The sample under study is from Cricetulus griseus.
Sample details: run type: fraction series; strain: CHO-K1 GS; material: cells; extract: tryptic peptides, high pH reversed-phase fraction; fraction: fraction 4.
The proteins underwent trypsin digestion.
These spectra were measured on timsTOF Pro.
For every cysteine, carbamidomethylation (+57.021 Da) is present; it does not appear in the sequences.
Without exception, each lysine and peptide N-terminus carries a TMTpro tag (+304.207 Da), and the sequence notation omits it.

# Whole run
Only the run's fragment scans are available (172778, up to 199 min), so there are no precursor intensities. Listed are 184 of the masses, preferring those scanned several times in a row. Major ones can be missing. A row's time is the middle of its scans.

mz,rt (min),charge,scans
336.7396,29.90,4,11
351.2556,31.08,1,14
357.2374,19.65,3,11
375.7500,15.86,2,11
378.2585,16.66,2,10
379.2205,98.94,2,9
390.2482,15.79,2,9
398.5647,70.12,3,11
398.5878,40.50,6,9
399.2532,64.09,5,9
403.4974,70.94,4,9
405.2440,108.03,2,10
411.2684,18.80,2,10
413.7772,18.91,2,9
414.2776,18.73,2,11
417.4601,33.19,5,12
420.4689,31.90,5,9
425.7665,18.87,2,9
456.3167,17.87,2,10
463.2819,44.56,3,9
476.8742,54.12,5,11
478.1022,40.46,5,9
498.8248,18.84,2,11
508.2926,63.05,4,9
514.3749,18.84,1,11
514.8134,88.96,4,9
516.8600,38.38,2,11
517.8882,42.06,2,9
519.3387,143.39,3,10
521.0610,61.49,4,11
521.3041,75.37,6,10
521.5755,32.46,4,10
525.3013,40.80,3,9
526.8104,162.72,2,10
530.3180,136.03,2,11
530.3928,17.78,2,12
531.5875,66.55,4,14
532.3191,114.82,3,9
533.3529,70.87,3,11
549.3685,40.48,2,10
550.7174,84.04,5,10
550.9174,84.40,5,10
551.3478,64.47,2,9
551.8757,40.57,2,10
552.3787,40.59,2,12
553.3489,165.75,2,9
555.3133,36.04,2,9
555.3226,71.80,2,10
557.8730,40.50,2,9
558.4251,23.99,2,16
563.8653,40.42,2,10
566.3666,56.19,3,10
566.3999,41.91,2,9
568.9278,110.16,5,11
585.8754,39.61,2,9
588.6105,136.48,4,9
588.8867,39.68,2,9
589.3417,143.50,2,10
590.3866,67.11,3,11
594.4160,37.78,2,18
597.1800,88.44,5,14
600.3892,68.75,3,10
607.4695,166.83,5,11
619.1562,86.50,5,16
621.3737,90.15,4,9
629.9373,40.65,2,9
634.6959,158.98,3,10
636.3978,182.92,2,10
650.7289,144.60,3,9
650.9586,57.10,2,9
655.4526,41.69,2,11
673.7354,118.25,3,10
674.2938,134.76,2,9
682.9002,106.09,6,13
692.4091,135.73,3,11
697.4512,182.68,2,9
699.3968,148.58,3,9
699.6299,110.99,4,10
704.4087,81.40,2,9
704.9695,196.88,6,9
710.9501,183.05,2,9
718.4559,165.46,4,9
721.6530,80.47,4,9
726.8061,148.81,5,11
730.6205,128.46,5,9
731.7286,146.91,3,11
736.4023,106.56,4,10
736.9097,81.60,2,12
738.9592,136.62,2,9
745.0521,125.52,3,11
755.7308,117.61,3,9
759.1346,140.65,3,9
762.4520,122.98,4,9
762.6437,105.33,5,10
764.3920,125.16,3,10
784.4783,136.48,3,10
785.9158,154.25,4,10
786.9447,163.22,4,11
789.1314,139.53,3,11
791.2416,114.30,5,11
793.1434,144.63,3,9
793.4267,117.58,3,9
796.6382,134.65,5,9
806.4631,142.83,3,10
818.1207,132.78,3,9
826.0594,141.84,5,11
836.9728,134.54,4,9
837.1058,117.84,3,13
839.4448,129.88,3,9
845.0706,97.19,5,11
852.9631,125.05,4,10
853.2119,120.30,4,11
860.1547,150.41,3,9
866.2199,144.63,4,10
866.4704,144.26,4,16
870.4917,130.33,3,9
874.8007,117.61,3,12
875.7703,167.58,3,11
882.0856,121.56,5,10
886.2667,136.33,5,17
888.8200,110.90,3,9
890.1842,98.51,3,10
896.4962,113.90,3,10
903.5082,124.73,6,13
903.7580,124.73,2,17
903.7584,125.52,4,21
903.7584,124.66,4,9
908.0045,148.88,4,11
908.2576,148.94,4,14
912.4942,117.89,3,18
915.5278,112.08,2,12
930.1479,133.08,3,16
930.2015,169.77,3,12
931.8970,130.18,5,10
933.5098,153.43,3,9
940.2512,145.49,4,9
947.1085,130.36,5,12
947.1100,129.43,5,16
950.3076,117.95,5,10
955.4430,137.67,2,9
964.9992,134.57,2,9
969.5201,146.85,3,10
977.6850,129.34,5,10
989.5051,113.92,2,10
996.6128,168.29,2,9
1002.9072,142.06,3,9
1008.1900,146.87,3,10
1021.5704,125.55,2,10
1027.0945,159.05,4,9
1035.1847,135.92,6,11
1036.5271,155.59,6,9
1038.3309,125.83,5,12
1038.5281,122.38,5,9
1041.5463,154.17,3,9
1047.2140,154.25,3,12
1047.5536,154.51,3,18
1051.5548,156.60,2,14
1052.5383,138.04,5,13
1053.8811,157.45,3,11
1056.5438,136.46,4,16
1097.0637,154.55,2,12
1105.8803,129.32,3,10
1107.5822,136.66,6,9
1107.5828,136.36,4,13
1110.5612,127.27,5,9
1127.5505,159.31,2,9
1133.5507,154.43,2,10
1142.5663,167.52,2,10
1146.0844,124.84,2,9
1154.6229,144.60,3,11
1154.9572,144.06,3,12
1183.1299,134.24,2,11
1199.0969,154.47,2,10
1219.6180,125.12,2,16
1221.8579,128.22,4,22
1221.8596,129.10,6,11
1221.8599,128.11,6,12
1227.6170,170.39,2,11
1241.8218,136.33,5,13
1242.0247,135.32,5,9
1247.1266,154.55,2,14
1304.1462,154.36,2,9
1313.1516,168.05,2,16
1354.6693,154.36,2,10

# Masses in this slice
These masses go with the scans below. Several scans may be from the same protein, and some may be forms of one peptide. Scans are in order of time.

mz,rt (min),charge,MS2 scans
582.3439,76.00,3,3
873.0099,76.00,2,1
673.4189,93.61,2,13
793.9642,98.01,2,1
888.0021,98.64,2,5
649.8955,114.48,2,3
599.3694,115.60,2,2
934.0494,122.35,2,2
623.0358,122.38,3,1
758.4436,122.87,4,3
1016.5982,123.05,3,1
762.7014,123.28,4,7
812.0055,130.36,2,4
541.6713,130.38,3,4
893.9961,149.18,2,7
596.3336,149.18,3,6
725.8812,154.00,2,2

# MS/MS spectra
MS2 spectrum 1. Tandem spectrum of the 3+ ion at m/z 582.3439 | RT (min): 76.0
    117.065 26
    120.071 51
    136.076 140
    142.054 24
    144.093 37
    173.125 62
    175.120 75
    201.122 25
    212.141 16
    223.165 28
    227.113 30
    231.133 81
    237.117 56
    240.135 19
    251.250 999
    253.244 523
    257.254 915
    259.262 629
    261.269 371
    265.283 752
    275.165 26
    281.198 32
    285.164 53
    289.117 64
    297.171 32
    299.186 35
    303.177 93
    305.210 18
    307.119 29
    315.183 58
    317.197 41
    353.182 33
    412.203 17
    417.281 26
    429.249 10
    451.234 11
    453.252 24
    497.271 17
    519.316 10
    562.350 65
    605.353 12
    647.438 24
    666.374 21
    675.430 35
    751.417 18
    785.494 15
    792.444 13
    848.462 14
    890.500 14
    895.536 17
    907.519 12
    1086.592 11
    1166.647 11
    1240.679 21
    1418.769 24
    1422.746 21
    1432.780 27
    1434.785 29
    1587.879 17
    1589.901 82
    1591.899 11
Top candidate: SLGLYGKDQR
Probability: 0.90
Peaks accounted for:
- 136.076: Imm-Y
- 175.120: y1
- 285.164: y2-H2O
- 303.177: y2
- 562.350: b3
- 647.438: a4
- 675.430: b4
- 890.500: y5-NH3
- 895.536: b6
- 907.519: y5
- 1166.647: y7-NH3
- 1240.679: y8

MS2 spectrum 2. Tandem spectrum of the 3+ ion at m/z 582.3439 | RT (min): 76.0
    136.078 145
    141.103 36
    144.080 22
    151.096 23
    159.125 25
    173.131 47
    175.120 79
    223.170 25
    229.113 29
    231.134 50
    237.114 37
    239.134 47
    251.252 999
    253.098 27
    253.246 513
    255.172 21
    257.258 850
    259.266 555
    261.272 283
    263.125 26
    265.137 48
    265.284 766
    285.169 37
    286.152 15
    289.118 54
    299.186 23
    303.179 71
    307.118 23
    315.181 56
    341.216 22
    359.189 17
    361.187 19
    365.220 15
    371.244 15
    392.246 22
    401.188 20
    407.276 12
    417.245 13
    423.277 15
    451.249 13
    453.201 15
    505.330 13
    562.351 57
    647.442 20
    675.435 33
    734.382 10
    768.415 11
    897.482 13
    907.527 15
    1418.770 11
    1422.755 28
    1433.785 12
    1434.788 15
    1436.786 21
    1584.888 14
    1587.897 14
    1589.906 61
Same precursor as scan 1 and at about the same time. Shared peaks include that scan's b3, b4, y1, y2 and y5.
Top candidate: SLGLYGKDQR
Probability: 0.90
Peaks accounted for:
- 136.078: Imm-Y
- 175.120: y1
- 285.169: y2-H2O
- 286.152: y2-NH3
- 303.179: y2
- 392.246: b1
- 417.245: y4-NH3(2+)
- 505.330: b2
- 562.351: b3
- 647.442: a4
- 675.435: b4
- 907.527: y5

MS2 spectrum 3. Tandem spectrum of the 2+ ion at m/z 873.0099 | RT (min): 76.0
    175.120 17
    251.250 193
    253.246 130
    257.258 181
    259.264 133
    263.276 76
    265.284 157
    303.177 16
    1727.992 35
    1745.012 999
Top candidate: SLGLYGKDQR
Probability: 0.60
Peaks accounted for:
- 175.120: y1
- 303.177: y2
- 1745.012: precursor

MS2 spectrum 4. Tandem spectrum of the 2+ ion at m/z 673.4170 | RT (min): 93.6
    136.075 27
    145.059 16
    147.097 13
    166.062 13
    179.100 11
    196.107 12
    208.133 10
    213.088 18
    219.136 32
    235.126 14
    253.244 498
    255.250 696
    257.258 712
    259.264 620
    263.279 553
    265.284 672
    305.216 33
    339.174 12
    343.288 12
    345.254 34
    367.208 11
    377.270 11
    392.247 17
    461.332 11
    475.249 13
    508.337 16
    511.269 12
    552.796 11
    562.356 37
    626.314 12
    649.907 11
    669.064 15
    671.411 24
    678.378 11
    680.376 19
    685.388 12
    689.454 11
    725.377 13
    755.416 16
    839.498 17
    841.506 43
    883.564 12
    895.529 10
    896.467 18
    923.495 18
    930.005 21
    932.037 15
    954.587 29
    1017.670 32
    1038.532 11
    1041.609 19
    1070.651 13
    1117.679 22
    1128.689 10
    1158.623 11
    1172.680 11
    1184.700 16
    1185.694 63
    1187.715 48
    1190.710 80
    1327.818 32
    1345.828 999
Compared with scan 1, this peptide measures about 399.19 Da lighter. Recurring here: scan 1's b3 and b6. Moved by the same mass: that scan's y5 to 508.337 (y2 here), y8 to 841.506 (y5 here).
Top candidate: SLGLYGK
Probability: 0.90
Peaks accounted for:
- 136.075: Imm-Y
- 305.216: cleaved tag
- 392.247: b1
- 508.337: y2
- 562.356: b3
- 671.411: y3
- 841.506: y5
- 895.529: b6
- 954.587: y6
- 1345.828: precursor

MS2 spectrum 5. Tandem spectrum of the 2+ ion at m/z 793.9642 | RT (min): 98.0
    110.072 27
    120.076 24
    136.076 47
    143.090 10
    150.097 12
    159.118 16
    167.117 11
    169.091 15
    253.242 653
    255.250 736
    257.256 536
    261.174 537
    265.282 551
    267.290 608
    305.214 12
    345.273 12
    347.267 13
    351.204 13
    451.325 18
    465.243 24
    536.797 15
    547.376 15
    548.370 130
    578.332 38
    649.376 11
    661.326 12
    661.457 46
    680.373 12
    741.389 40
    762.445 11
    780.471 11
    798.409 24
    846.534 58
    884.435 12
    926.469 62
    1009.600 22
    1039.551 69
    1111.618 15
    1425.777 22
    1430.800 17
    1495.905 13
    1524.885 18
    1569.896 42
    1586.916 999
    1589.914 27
Top candidate: CLYGQLPK
Probability: 0.90
Peaks accounted for:
- 136.076: Imm-Y
- 305.214: cleaved tag
- 465.243: b1
- 548.370: y2
- 578.332: b2
- 661.457: y3
- 741.389: b3
- 798.409: b4
- 846.534: y5
- 926.469: b5
- 1009.600: y6
- 1039.551: b6
- 1586.916: precursor

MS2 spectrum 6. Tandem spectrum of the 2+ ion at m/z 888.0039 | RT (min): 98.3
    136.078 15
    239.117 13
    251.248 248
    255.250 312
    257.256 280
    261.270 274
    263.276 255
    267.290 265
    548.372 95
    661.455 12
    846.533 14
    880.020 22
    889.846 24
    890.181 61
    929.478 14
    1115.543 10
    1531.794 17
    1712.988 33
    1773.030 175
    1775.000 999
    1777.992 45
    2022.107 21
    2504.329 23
Relative to scan 5, this peptide measures about 188.08 Da heavier. Recurring here: scan 5's y2, y3 and y5. Shifted by that mass: that scan's b3 to 929.478 (b5 here).
Top candidate: STCLYGQLPK
Probability: 0.90
Peaks accounted for:
- 136.078: Imm-Y
- 548.372: y2
- 661.455: y3
- 846.533: y5
- 929.478: b5
- 1775.000: precursor

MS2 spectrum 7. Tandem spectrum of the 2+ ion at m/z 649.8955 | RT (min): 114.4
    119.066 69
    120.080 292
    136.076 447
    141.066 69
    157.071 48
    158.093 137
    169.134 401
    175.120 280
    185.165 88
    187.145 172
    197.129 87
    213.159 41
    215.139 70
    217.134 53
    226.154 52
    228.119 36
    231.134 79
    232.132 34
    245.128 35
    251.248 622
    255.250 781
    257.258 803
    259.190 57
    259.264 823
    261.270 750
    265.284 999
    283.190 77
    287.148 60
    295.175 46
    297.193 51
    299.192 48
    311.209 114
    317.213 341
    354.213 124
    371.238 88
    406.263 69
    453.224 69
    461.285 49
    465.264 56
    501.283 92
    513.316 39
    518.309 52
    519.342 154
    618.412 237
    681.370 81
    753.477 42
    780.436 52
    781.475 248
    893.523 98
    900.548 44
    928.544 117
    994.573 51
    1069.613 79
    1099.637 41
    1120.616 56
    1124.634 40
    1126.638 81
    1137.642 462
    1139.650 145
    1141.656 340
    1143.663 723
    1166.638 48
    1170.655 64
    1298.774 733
Top candidate: TIVYFPVR
Probability: 0.99
Peaks accounted for:
- 120.080: Imm-F
- 136.076: Imm-Y
- 158.093: y1-NH3
- 175.120: y1
- 354.213: y3-NH3
- 371.238: y3
- 406.263: b1
- 501.283: y4-NH3
- 518.309: y4
- 519.342: b2
- 618.412: b3
- 681.370: y5
- 753.477: a4
- 780.436: y6
- 781.475: b4
- 893.523: y7
- 900.548: a5
- 928.544: b5
- 1298.774: precursor

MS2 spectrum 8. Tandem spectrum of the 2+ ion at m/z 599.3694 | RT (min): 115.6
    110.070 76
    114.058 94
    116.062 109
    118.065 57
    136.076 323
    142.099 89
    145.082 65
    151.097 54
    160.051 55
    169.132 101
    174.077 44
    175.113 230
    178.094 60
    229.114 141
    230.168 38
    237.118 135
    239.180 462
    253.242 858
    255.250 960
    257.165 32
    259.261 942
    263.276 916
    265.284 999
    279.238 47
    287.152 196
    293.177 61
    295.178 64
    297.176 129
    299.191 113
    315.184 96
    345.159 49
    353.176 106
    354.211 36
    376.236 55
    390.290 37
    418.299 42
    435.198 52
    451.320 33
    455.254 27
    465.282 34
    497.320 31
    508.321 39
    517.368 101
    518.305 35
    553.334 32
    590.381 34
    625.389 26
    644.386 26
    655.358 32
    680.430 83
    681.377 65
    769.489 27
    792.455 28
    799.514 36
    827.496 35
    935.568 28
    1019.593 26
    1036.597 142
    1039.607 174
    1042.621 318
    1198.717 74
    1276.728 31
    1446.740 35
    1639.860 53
Top candidate: IVYFPVR
Probability: 0.35
Peaks accounted for:
- 136.076: Imm-Y
- 257.165: y2-NH3
- 354.211: y3-NH3
- 418.299: b1
- 517.368: b2
- 518.305: y4
- 680.430: b3
- 681.377: y5
- 827.496: b4

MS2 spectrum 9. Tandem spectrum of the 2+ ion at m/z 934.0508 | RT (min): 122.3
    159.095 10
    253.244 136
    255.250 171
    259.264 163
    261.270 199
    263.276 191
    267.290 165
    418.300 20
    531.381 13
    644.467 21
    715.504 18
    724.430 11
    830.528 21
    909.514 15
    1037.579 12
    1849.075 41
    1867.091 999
Top candidate: ILLADQGQSWK
Probability: 0.90
Peaks accounted for:
- 418.300: b1
- 531.381: b2
- 644.467: b3
- 715.504: b4
- 724.430: y3
- 830.528: b5
- 909.514: y5
- 1037.579: y6
- 1867.091: precursor

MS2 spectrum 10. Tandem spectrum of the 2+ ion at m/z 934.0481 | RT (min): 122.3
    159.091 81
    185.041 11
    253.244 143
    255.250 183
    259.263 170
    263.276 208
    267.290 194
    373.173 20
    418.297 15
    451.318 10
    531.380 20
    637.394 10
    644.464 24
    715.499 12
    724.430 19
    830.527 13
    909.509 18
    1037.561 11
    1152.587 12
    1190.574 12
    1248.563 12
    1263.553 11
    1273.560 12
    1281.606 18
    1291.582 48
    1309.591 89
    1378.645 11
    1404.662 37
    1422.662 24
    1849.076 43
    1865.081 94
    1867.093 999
The same precursor as scan 9 and at about the same time. Recurring here: scan 9's b1, b2, b3, b4, b5, y3, y5 and y6.
Top candidate: ILLADQGQSWK
Probability: 0.90
Peaks accounted for:
- 159.091: Imm-W
- 418.297: b1
- 451.318: y1
- 531.380: b2
- 637.394: y2
- 644.464: b3
- 715.499: b4
- 724.430: y3
- 830.527: b5
- 909.509: y5
- 1037.561: y6
- 1152.587: y7
- 1867.093: precursor

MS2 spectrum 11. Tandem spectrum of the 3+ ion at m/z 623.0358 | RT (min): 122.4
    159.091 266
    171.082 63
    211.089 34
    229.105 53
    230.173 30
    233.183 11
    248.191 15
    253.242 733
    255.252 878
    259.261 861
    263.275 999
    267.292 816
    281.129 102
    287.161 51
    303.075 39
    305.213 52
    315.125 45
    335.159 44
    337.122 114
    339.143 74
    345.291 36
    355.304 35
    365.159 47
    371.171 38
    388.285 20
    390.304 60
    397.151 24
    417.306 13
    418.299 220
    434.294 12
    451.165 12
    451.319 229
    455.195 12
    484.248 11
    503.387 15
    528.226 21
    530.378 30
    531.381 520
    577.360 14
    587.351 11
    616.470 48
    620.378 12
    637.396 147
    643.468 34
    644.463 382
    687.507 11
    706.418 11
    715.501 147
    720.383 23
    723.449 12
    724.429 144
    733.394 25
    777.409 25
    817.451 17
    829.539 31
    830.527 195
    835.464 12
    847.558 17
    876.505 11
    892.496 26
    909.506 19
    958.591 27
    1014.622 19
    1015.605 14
The same neutral mass as scan 9, in a different charge state and at about the same time. Shared peaks include that scan's b1, b2, b3, b4, b5, y3 and y5.
Top candidate: ILLADQGQSWK
Probability: 0.99
Peaks accounted for:
- 159.091: Imm-W
- 305.213: cleaved tag
- 390.304: a1
- 418.299: b1
- 434.294: y1-NH3
- 451.319: y1
- 503.387: a2
- 531.381: b2
- 616.470: a3
- 620.378: y2-NH3
- 637.396: y2
- 644.463: b3
- 687.507: a4
- 706.418: y3-H2O
- 715.501: b4
- 724.429: y3
- 830.527: b5
- 835.464: y4-NH3
- 909.506: y5
- 958.591: b6
- 1015.605: b7

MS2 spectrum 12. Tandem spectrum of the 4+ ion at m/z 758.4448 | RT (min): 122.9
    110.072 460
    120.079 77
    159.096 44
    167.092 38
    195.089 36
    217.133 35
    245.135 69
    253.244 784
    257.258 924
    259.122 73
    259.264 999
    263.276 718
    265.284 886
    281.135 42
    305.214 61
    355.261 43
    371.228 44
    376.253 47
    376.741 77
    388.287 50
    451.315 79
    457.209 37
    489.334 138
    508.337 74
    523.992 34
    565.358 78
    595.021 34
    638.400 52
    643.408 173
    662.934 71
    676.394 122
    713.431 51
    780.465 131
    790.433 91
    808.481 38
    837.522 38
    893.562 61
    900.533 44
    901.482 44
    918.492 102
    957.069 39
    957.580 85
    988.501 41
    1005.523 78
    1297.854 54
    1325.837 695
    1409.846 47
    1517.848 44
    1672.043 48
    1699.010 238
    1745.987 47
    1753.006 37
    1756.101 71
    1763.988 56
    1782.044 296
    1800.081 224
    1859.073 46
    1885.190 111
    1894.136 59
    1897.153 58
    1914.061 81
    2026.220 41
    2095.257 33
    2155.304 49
Top candidate: ALPGHLKPFETLLSQNQ(-nh3)GGK
Probability: 0.35
Next best: ALPGHLKPFETLLSQN(-nh3)QGGK (0.30); ALPGHLKPFETLLSQ(-nh3)NQGGK (0.05)
Peaks accounted for (first sequence):
- 110.072: Imm-H
- 120.079: Imm-F
- 305.214: cleaved tag
- 376.253: b1
- 451.315: y1
- 489.334: b2
- 508.337: y2
- 523.992: b9(3+)
- 565.358: y3
- 638.400: b12(3+)
- 643.408: b4
- 676.394: y4
- 780.465: b5
- 790.433: y5
- 837.522: int(PGHLK)
- 893.562: b6
- 900.533: b11(2+)
- 901.482: y6-NH3
- 918.492: y6
- 957.069: b12(2+)
- 988.501: y7-NH3
- 1005.523: y7
- 1297.854: a7
- 1325.837: b7
- 1699.010: b10
- 1782.044: b11-H2O
- 1800.081: b11
- 2026.220: b13
- 2095.257: b14-H2O

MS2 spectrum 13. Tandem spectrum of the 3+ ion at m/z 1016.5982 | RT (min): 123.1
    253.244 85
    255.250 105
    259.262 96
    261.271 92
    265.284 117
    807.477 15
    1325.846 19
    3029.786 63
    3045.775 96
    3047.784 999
Top candidate: ALPGHLKPFETLLSQNQGGK
Probability: 0.60
Peaks accounted for:
- 807.477: y5
- 1325.846: b7
- 3047.784: precursor

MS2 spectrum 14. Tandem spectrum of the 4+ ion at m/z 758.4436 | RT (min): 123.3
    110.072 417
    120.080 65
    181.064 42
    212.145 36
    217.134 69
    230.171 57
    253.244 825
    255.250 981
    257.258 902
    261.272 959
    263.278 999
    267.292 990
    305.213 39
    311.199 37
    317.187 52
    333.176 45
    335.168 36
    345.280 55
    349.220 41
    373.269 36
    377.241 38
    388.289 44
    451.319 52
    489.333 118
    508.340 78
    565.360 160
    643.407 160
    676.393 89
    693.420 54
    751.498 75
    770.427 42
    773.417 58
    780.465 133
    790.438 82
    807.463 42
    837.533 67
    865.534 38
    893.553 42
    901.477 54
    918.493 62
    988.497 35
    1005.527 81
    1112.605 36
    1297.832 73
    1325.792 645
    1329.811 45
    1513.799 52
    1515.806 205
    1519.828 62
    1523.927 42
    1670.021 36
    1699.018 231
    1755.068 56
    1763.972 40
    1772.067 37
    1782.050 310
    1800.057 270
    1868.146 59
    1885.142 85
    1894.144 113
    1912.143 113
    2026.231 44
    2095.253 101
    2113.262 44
Top candidate: no reliable match

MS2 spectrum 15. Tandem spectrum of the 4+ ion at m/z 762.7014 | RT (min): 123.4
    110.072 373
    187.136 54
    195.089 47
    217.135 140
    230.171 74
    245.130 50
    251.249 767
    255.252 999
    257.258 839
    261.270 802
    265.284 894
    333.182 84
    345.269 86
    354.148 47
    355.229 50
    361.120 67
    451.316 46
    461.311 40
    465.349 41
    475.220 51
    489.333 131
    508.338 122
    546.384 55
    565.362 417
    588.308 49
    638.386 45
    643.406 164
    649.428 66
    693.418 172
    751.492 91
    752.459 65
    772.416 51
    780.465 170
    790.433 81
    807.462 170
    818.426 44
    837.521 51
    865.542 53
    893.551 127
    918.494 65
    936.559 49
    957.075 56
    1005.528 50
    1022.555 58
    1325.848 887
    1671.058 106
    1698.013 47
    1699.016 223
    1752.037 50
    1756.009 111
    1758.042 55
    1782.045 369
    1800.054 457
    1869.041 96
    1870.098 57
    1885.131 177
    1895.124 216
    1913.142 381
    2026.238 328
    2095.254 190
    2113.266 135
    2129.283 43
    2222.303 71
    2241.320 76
Top candidate: ALPGHLKPFETLLSQNQGGK
Probability: 0.99
Peaks accounted for:
- 110.072: Imm-H
- 195.089: int(GH)
- 451.316: y1
- 475.220: int(PFET)
- 489.333: b2
- 508.338: y2
- 565.362: y3
- 638.386: b12(3+)
- 643.406: b4
- 693.418: y4
- 780.465: b5
- 790.433: y5-NH3
- 807.462: y5
- 837.521: int(PGHLK)
- 893.551: b6
- 918.494: y6-NH3
- 957.075: b12(2+)
- 1005.528: y7-NH3
- 1022.555: y7
- 1325.848: b7
- 1699.016: b10
- 1782.045: b11-H2O
- 1800.054: b11
- 1895.124: b12-H2O
- 1913.142: b12
- 2026.238: b13
- 2095.254: b14-H2O
- 2113.266: b14
- 2241.320: b15

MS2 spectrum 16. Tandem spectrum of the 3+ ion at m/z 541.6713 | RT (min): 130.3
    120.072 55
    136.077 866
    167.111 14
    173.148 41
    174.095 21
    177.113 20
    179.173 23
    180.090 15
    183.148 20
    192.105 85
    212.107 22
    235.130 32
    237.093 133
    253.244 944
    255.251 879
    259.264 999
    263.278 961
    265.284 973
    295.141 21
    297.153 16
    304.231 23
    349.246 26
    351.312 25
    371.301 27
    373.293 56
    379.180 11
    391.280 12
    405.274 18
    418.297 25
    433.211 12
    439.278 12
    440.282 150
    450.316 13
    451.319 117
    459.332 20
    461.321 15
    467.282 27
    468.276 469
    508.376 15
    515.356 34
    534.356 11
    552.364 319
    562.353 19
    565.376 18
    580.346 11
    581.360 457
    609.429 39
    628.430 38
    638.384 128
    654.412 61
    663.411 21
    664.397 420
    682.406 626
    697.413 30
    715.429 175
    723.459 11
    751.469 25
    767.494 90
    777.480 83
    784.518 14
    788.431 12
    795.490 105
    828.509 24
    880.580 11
Top candidate: YITLIYTK
Probability: 0.99
Peaks accounted for:
- 136.077: Imm-Y
- 440.282: a1
- 451.319: y1
- 468.276: b1
- 534.356: y2-H2O
- 552.364: y2
- 581.360: b2
- 654.412: a3
- 664.397: b3-H2O
- 682.406: b3
- 697.413: y3-H2O
- 715.429: y3
- 767.494: a4
- 777.480: b4-H2O
- 795.490: b4
- 828.509: y4

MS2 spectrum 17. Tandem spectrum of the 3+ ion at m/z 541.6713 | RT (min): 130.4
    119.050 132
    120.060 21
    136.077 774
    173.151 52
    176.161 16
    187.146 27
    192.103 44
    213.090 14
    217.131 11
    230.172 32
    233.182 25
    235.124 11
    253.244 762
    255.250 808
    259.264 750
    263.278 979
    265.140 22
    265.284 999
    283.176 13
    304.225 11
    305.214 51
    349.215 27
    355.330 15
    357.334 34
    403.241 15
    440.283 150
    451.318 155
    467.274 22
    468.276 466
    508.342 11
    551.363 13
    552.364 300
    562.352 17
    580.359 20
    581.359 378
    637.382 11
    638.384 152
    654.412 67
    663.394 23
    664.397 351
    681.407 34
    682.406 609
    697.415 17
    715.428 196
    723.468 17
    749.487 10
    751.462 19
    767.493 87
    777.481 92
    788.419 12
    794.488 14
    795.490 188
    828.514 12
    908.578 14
The same precursor as scan 16 and at about the same time. Recurring here: that scan's b1, b2, b3, b4, y1, y2, y3 and y4.
Top candidate: YITLIYTK
Probability: 0.99
Peaks accounted for:
- 136.077: Imm-Y
- 305.214: cleaved tag
- 349.215: y3-H2O(2+)
- 440.283: a1
- 451.318: y1
- 468.276: b1
- 552.364: y2
- 581.359: b2
- 654.412: a3
- 664.397: b3-H2O
- 682.406: b3
- 697.415: y3-H2O
- 715.428: y3
- 767.493: a4
- 777.481: b4-H2O
- 795.490: b4
- 828.514: y4
- 908.578: b5

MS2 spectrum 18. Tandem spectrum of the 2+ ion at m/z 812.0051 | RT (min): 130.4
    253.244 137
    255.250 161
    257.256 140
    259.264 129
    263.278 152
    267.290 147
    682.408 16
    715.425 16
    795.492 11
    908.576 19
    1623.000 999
The same neutral mass as scan 16, at another charge and at about the same time. Recurring here: scan 16's b3, b4 and y3.
Top candidate: YITLIYTK
Probability: 0.90
Peaks accounted for:
- 682.408: b3
- 715.425: y3
- 795.492: b4
- 908.576: b5
- 1623.000: precursor

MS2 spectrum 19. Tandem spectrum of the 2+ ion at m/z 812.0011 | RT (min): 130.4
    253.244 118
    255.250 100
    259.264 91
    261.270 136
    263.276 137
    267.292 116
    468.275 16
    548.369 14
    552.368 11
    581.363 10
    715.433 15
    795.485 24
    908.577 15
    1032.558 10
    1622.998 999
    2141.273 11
The same neutral mass as scan 16, in a different charge state and at about the same time. The peaks in common include that scan's b1, b2, b4, y2 and y3.
Top candidate: YITLIYTK
Probability: 0.90
Peaks accounted for:
- 468.275: b1
- 552.368: y2
- 581.363: b2
- 715.433: y3
- 795.485: b4
- 908.577: b5
- 1622.998: precursor

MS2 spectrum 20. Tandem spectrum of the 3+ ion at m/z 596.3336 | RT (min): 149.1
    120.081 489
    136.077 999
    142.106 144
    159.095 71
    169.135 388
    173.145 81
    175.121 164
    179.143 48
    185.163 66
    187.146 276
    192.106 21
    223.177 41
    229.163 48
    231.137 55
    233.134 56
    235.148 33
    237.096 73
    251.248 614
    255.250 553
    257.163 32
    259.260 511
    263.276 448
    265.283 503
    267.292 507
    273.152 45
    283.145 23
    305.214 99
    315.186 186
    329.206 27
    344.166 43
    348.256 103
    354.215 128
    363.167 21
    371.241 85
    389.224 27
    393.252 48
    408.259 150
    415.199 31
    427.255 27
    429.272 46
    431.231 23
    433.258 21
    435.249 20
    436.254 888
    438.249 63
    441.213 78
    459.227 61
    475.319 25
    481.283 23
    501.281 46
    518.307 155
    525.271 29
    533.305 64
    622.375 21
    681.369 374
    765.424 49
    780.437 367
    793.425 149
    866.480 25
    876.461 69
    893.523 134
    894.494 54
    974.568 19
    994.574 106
Relative to scan 7, this peptide measures about 488.20 Da heavier. Recurring here: that scan's y1, y3, y4, y5, y6 and y7.
Top candidate: MPPYTIVYFPVR
Probability: 0.99
Peaks accounted for:
- 120.081: Imm-F
- 136.077: Imm-Y
- 175.121: y1
- 257.163: y2-NH3
- 305.214: cleaved tag
- 354.215: y3-NH3
- 371.241: y3
- 408.259: a1
- 436.254: b1
- 501.281: y4-NH3
- 518.307: y4
- 533.305: b2
- 681.369: y5
- 765.424: a4
- 780.437: y6
- 793.425: b4
- 876.461: b5-H2O
- 893.523: y7
- 994.574: y8

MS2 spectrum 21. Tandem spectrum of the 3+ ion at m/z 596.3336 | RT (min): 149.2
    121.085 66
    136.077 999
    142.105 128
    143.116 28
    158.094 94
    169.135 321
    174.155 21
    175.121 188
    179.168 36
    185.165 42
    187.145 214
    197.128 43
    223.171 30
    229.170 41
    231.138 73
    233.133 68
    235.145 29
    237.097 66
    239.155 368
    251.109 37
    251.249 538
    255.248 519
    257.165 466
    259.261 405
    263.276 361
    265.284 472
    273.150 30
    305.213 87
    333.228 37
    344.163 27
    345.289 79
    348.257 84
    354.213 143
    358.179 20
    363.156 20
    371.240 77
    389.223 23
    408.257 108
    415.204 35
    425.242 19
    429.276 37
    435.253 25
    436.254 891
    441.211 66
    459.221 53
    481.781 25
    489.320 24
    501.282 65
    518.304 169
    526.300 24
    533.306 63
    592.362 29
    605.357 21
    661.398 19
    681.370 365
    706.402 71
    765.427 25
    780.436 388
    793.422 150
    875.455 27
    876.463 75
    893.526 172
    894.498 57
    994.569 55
The same precursor as scan 20 and at about the same time. Recurring here: scan 20's b4, y1, y3, y4, y5, y6, y7 and y8.
Top candidate: MPPYTIVYFPVR
Probability: 0.99
Peaks accounted for:
- 136.077: Imm-Y
- 158.094: y1-NH3
- 169.135: int(PV-CO)
- 175.121: y1
- 197.128: int(PV)
- 305.213: cleaved tag
- 354.213: y3-NH3
- 371.240: y3
- 408.257: a1
- 436.254: b1
- 459.221: int(PPYT)
- 501.282: y4-NH3
- 518.304: y4
- 533.306: b2
- 681.370: y5
- 765.427: a4
- 780.436: y6
- 793.422: b4
- 876.463: b5-H2O
- 893.526: y7
- 994.569: y8

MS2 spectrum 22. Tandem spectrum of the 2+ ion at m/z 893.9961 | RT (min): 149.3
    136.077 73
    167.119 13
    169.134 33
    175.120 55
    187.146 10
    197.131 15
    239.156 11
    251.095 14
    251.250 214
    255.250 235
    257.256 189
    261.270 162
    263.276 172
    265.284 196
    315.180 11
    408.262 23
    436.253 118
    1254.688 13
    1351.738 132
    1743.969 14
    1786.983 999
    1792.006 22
Top candidate: MPPYTIVYFPVR
Probability: 0.90
Peaks accounted for:
- 136.077: Imm-Y
- 175.120: y1
- 408.262: a1
- 436.253: b1
- 1254.688: y10
- 1351.738: y11
- 1786.983: precursor

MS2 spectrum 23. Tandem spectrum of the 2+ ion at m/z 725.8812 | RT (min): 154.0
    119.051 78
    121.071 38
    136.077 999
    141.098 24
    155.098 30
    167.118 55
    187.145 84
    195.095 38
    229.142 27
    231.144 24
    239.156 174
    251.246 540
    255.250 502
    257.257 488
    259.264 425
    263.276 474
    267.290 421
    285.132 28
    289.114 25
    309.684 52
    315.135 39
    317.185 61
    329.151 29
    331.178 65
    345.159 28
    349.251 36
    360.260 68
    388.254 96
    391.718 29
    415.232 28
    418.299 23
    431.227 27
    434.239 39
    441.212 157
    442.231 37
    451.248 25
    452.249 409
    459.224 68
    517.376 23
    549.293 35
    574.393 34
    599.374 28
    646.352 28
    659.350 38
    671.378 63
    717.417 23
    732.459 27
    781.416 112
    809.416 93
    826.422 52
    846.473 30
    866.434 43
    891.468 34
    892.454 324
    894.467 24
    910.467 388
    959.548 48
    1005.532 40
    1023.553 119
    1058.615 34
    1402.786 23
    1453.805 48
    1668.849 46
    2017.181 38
Top candidate: M(ox)PPYTIVYF
Probability: 0.99
Peaks accounted for:
- 136.077: Imm-Y
- 329.151: y2
- 452.249: b1
- 459.224: int(PPYT)
- 549.293: b2
- 646.352: b3
- 671.378: int(PPYTIV)
- 809.416: b4
- 892.454: b5-H2O
- 910.467: b5
- 959.548: b6-CH4SO
- 1005.532: b6-H2O
- 1023.553: b6
- 1058.615: b7-CH4SO

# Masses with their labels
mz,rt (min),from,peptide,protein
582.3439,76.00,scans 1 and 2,SLGLYGKDQR,Gstp1
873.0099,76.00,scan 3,SLGLYGKDQR (uncertain),"Gstp1, if the peptide is right"
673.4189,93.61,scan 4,SLGLYGK,Gstp1
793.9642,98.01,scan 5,CLYGQLPK,Gstp1
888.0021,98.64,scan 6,STCLYGQLPK,Gstp1
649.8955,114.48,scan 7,TIVYFPVR,Gstp1
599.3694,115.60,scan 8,IVYFPVR (only a guess),"Gstp1, if the peptide is right"
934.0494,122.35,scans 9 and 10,ILLADQGQSWK,Gstp1
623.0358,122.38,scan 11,ILLADQGQSWK,Gstp1
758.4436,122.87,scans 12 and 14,ALPGHLKPFETLLSQNQ(-nh3)GGK (only a guess),"Gstp1, if the peptide is right"
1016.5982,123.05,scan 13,ALPGHLKPFETLLSQNQGGK (uncertain),"Gstp1, if the peptide is right"
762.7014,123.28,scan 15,ALPGHLKPFETLLSQNQGGK,Gstp1
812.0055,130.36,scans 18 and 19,YITLIYTK,Gstp1
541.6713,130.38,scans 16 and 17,YITLIYTK,Gstp1
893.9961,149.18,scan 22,MPPYTIVYFPVR,Gstp1
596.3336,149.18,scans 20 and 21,MPPYTIVYFPVR,Gstp1
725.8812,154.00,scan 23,M(ox)PPYTIVYF,Gstp1

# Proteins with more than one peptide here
- Scans 1, 2, 4, 5, 6, 7, 9, 10, 11, 15, 16, 17, 18, 19, 20, 21, 22 and 23: 10 peptides of Glutathione S-transferase (Gstp1, A0A8C2MT86). These scans cover residues 1-12, 20-30, 46-55, 76-85, 104-111 and 122-141 of its 210 residues. Scans 3, 8, 12 and 13 may belong here too.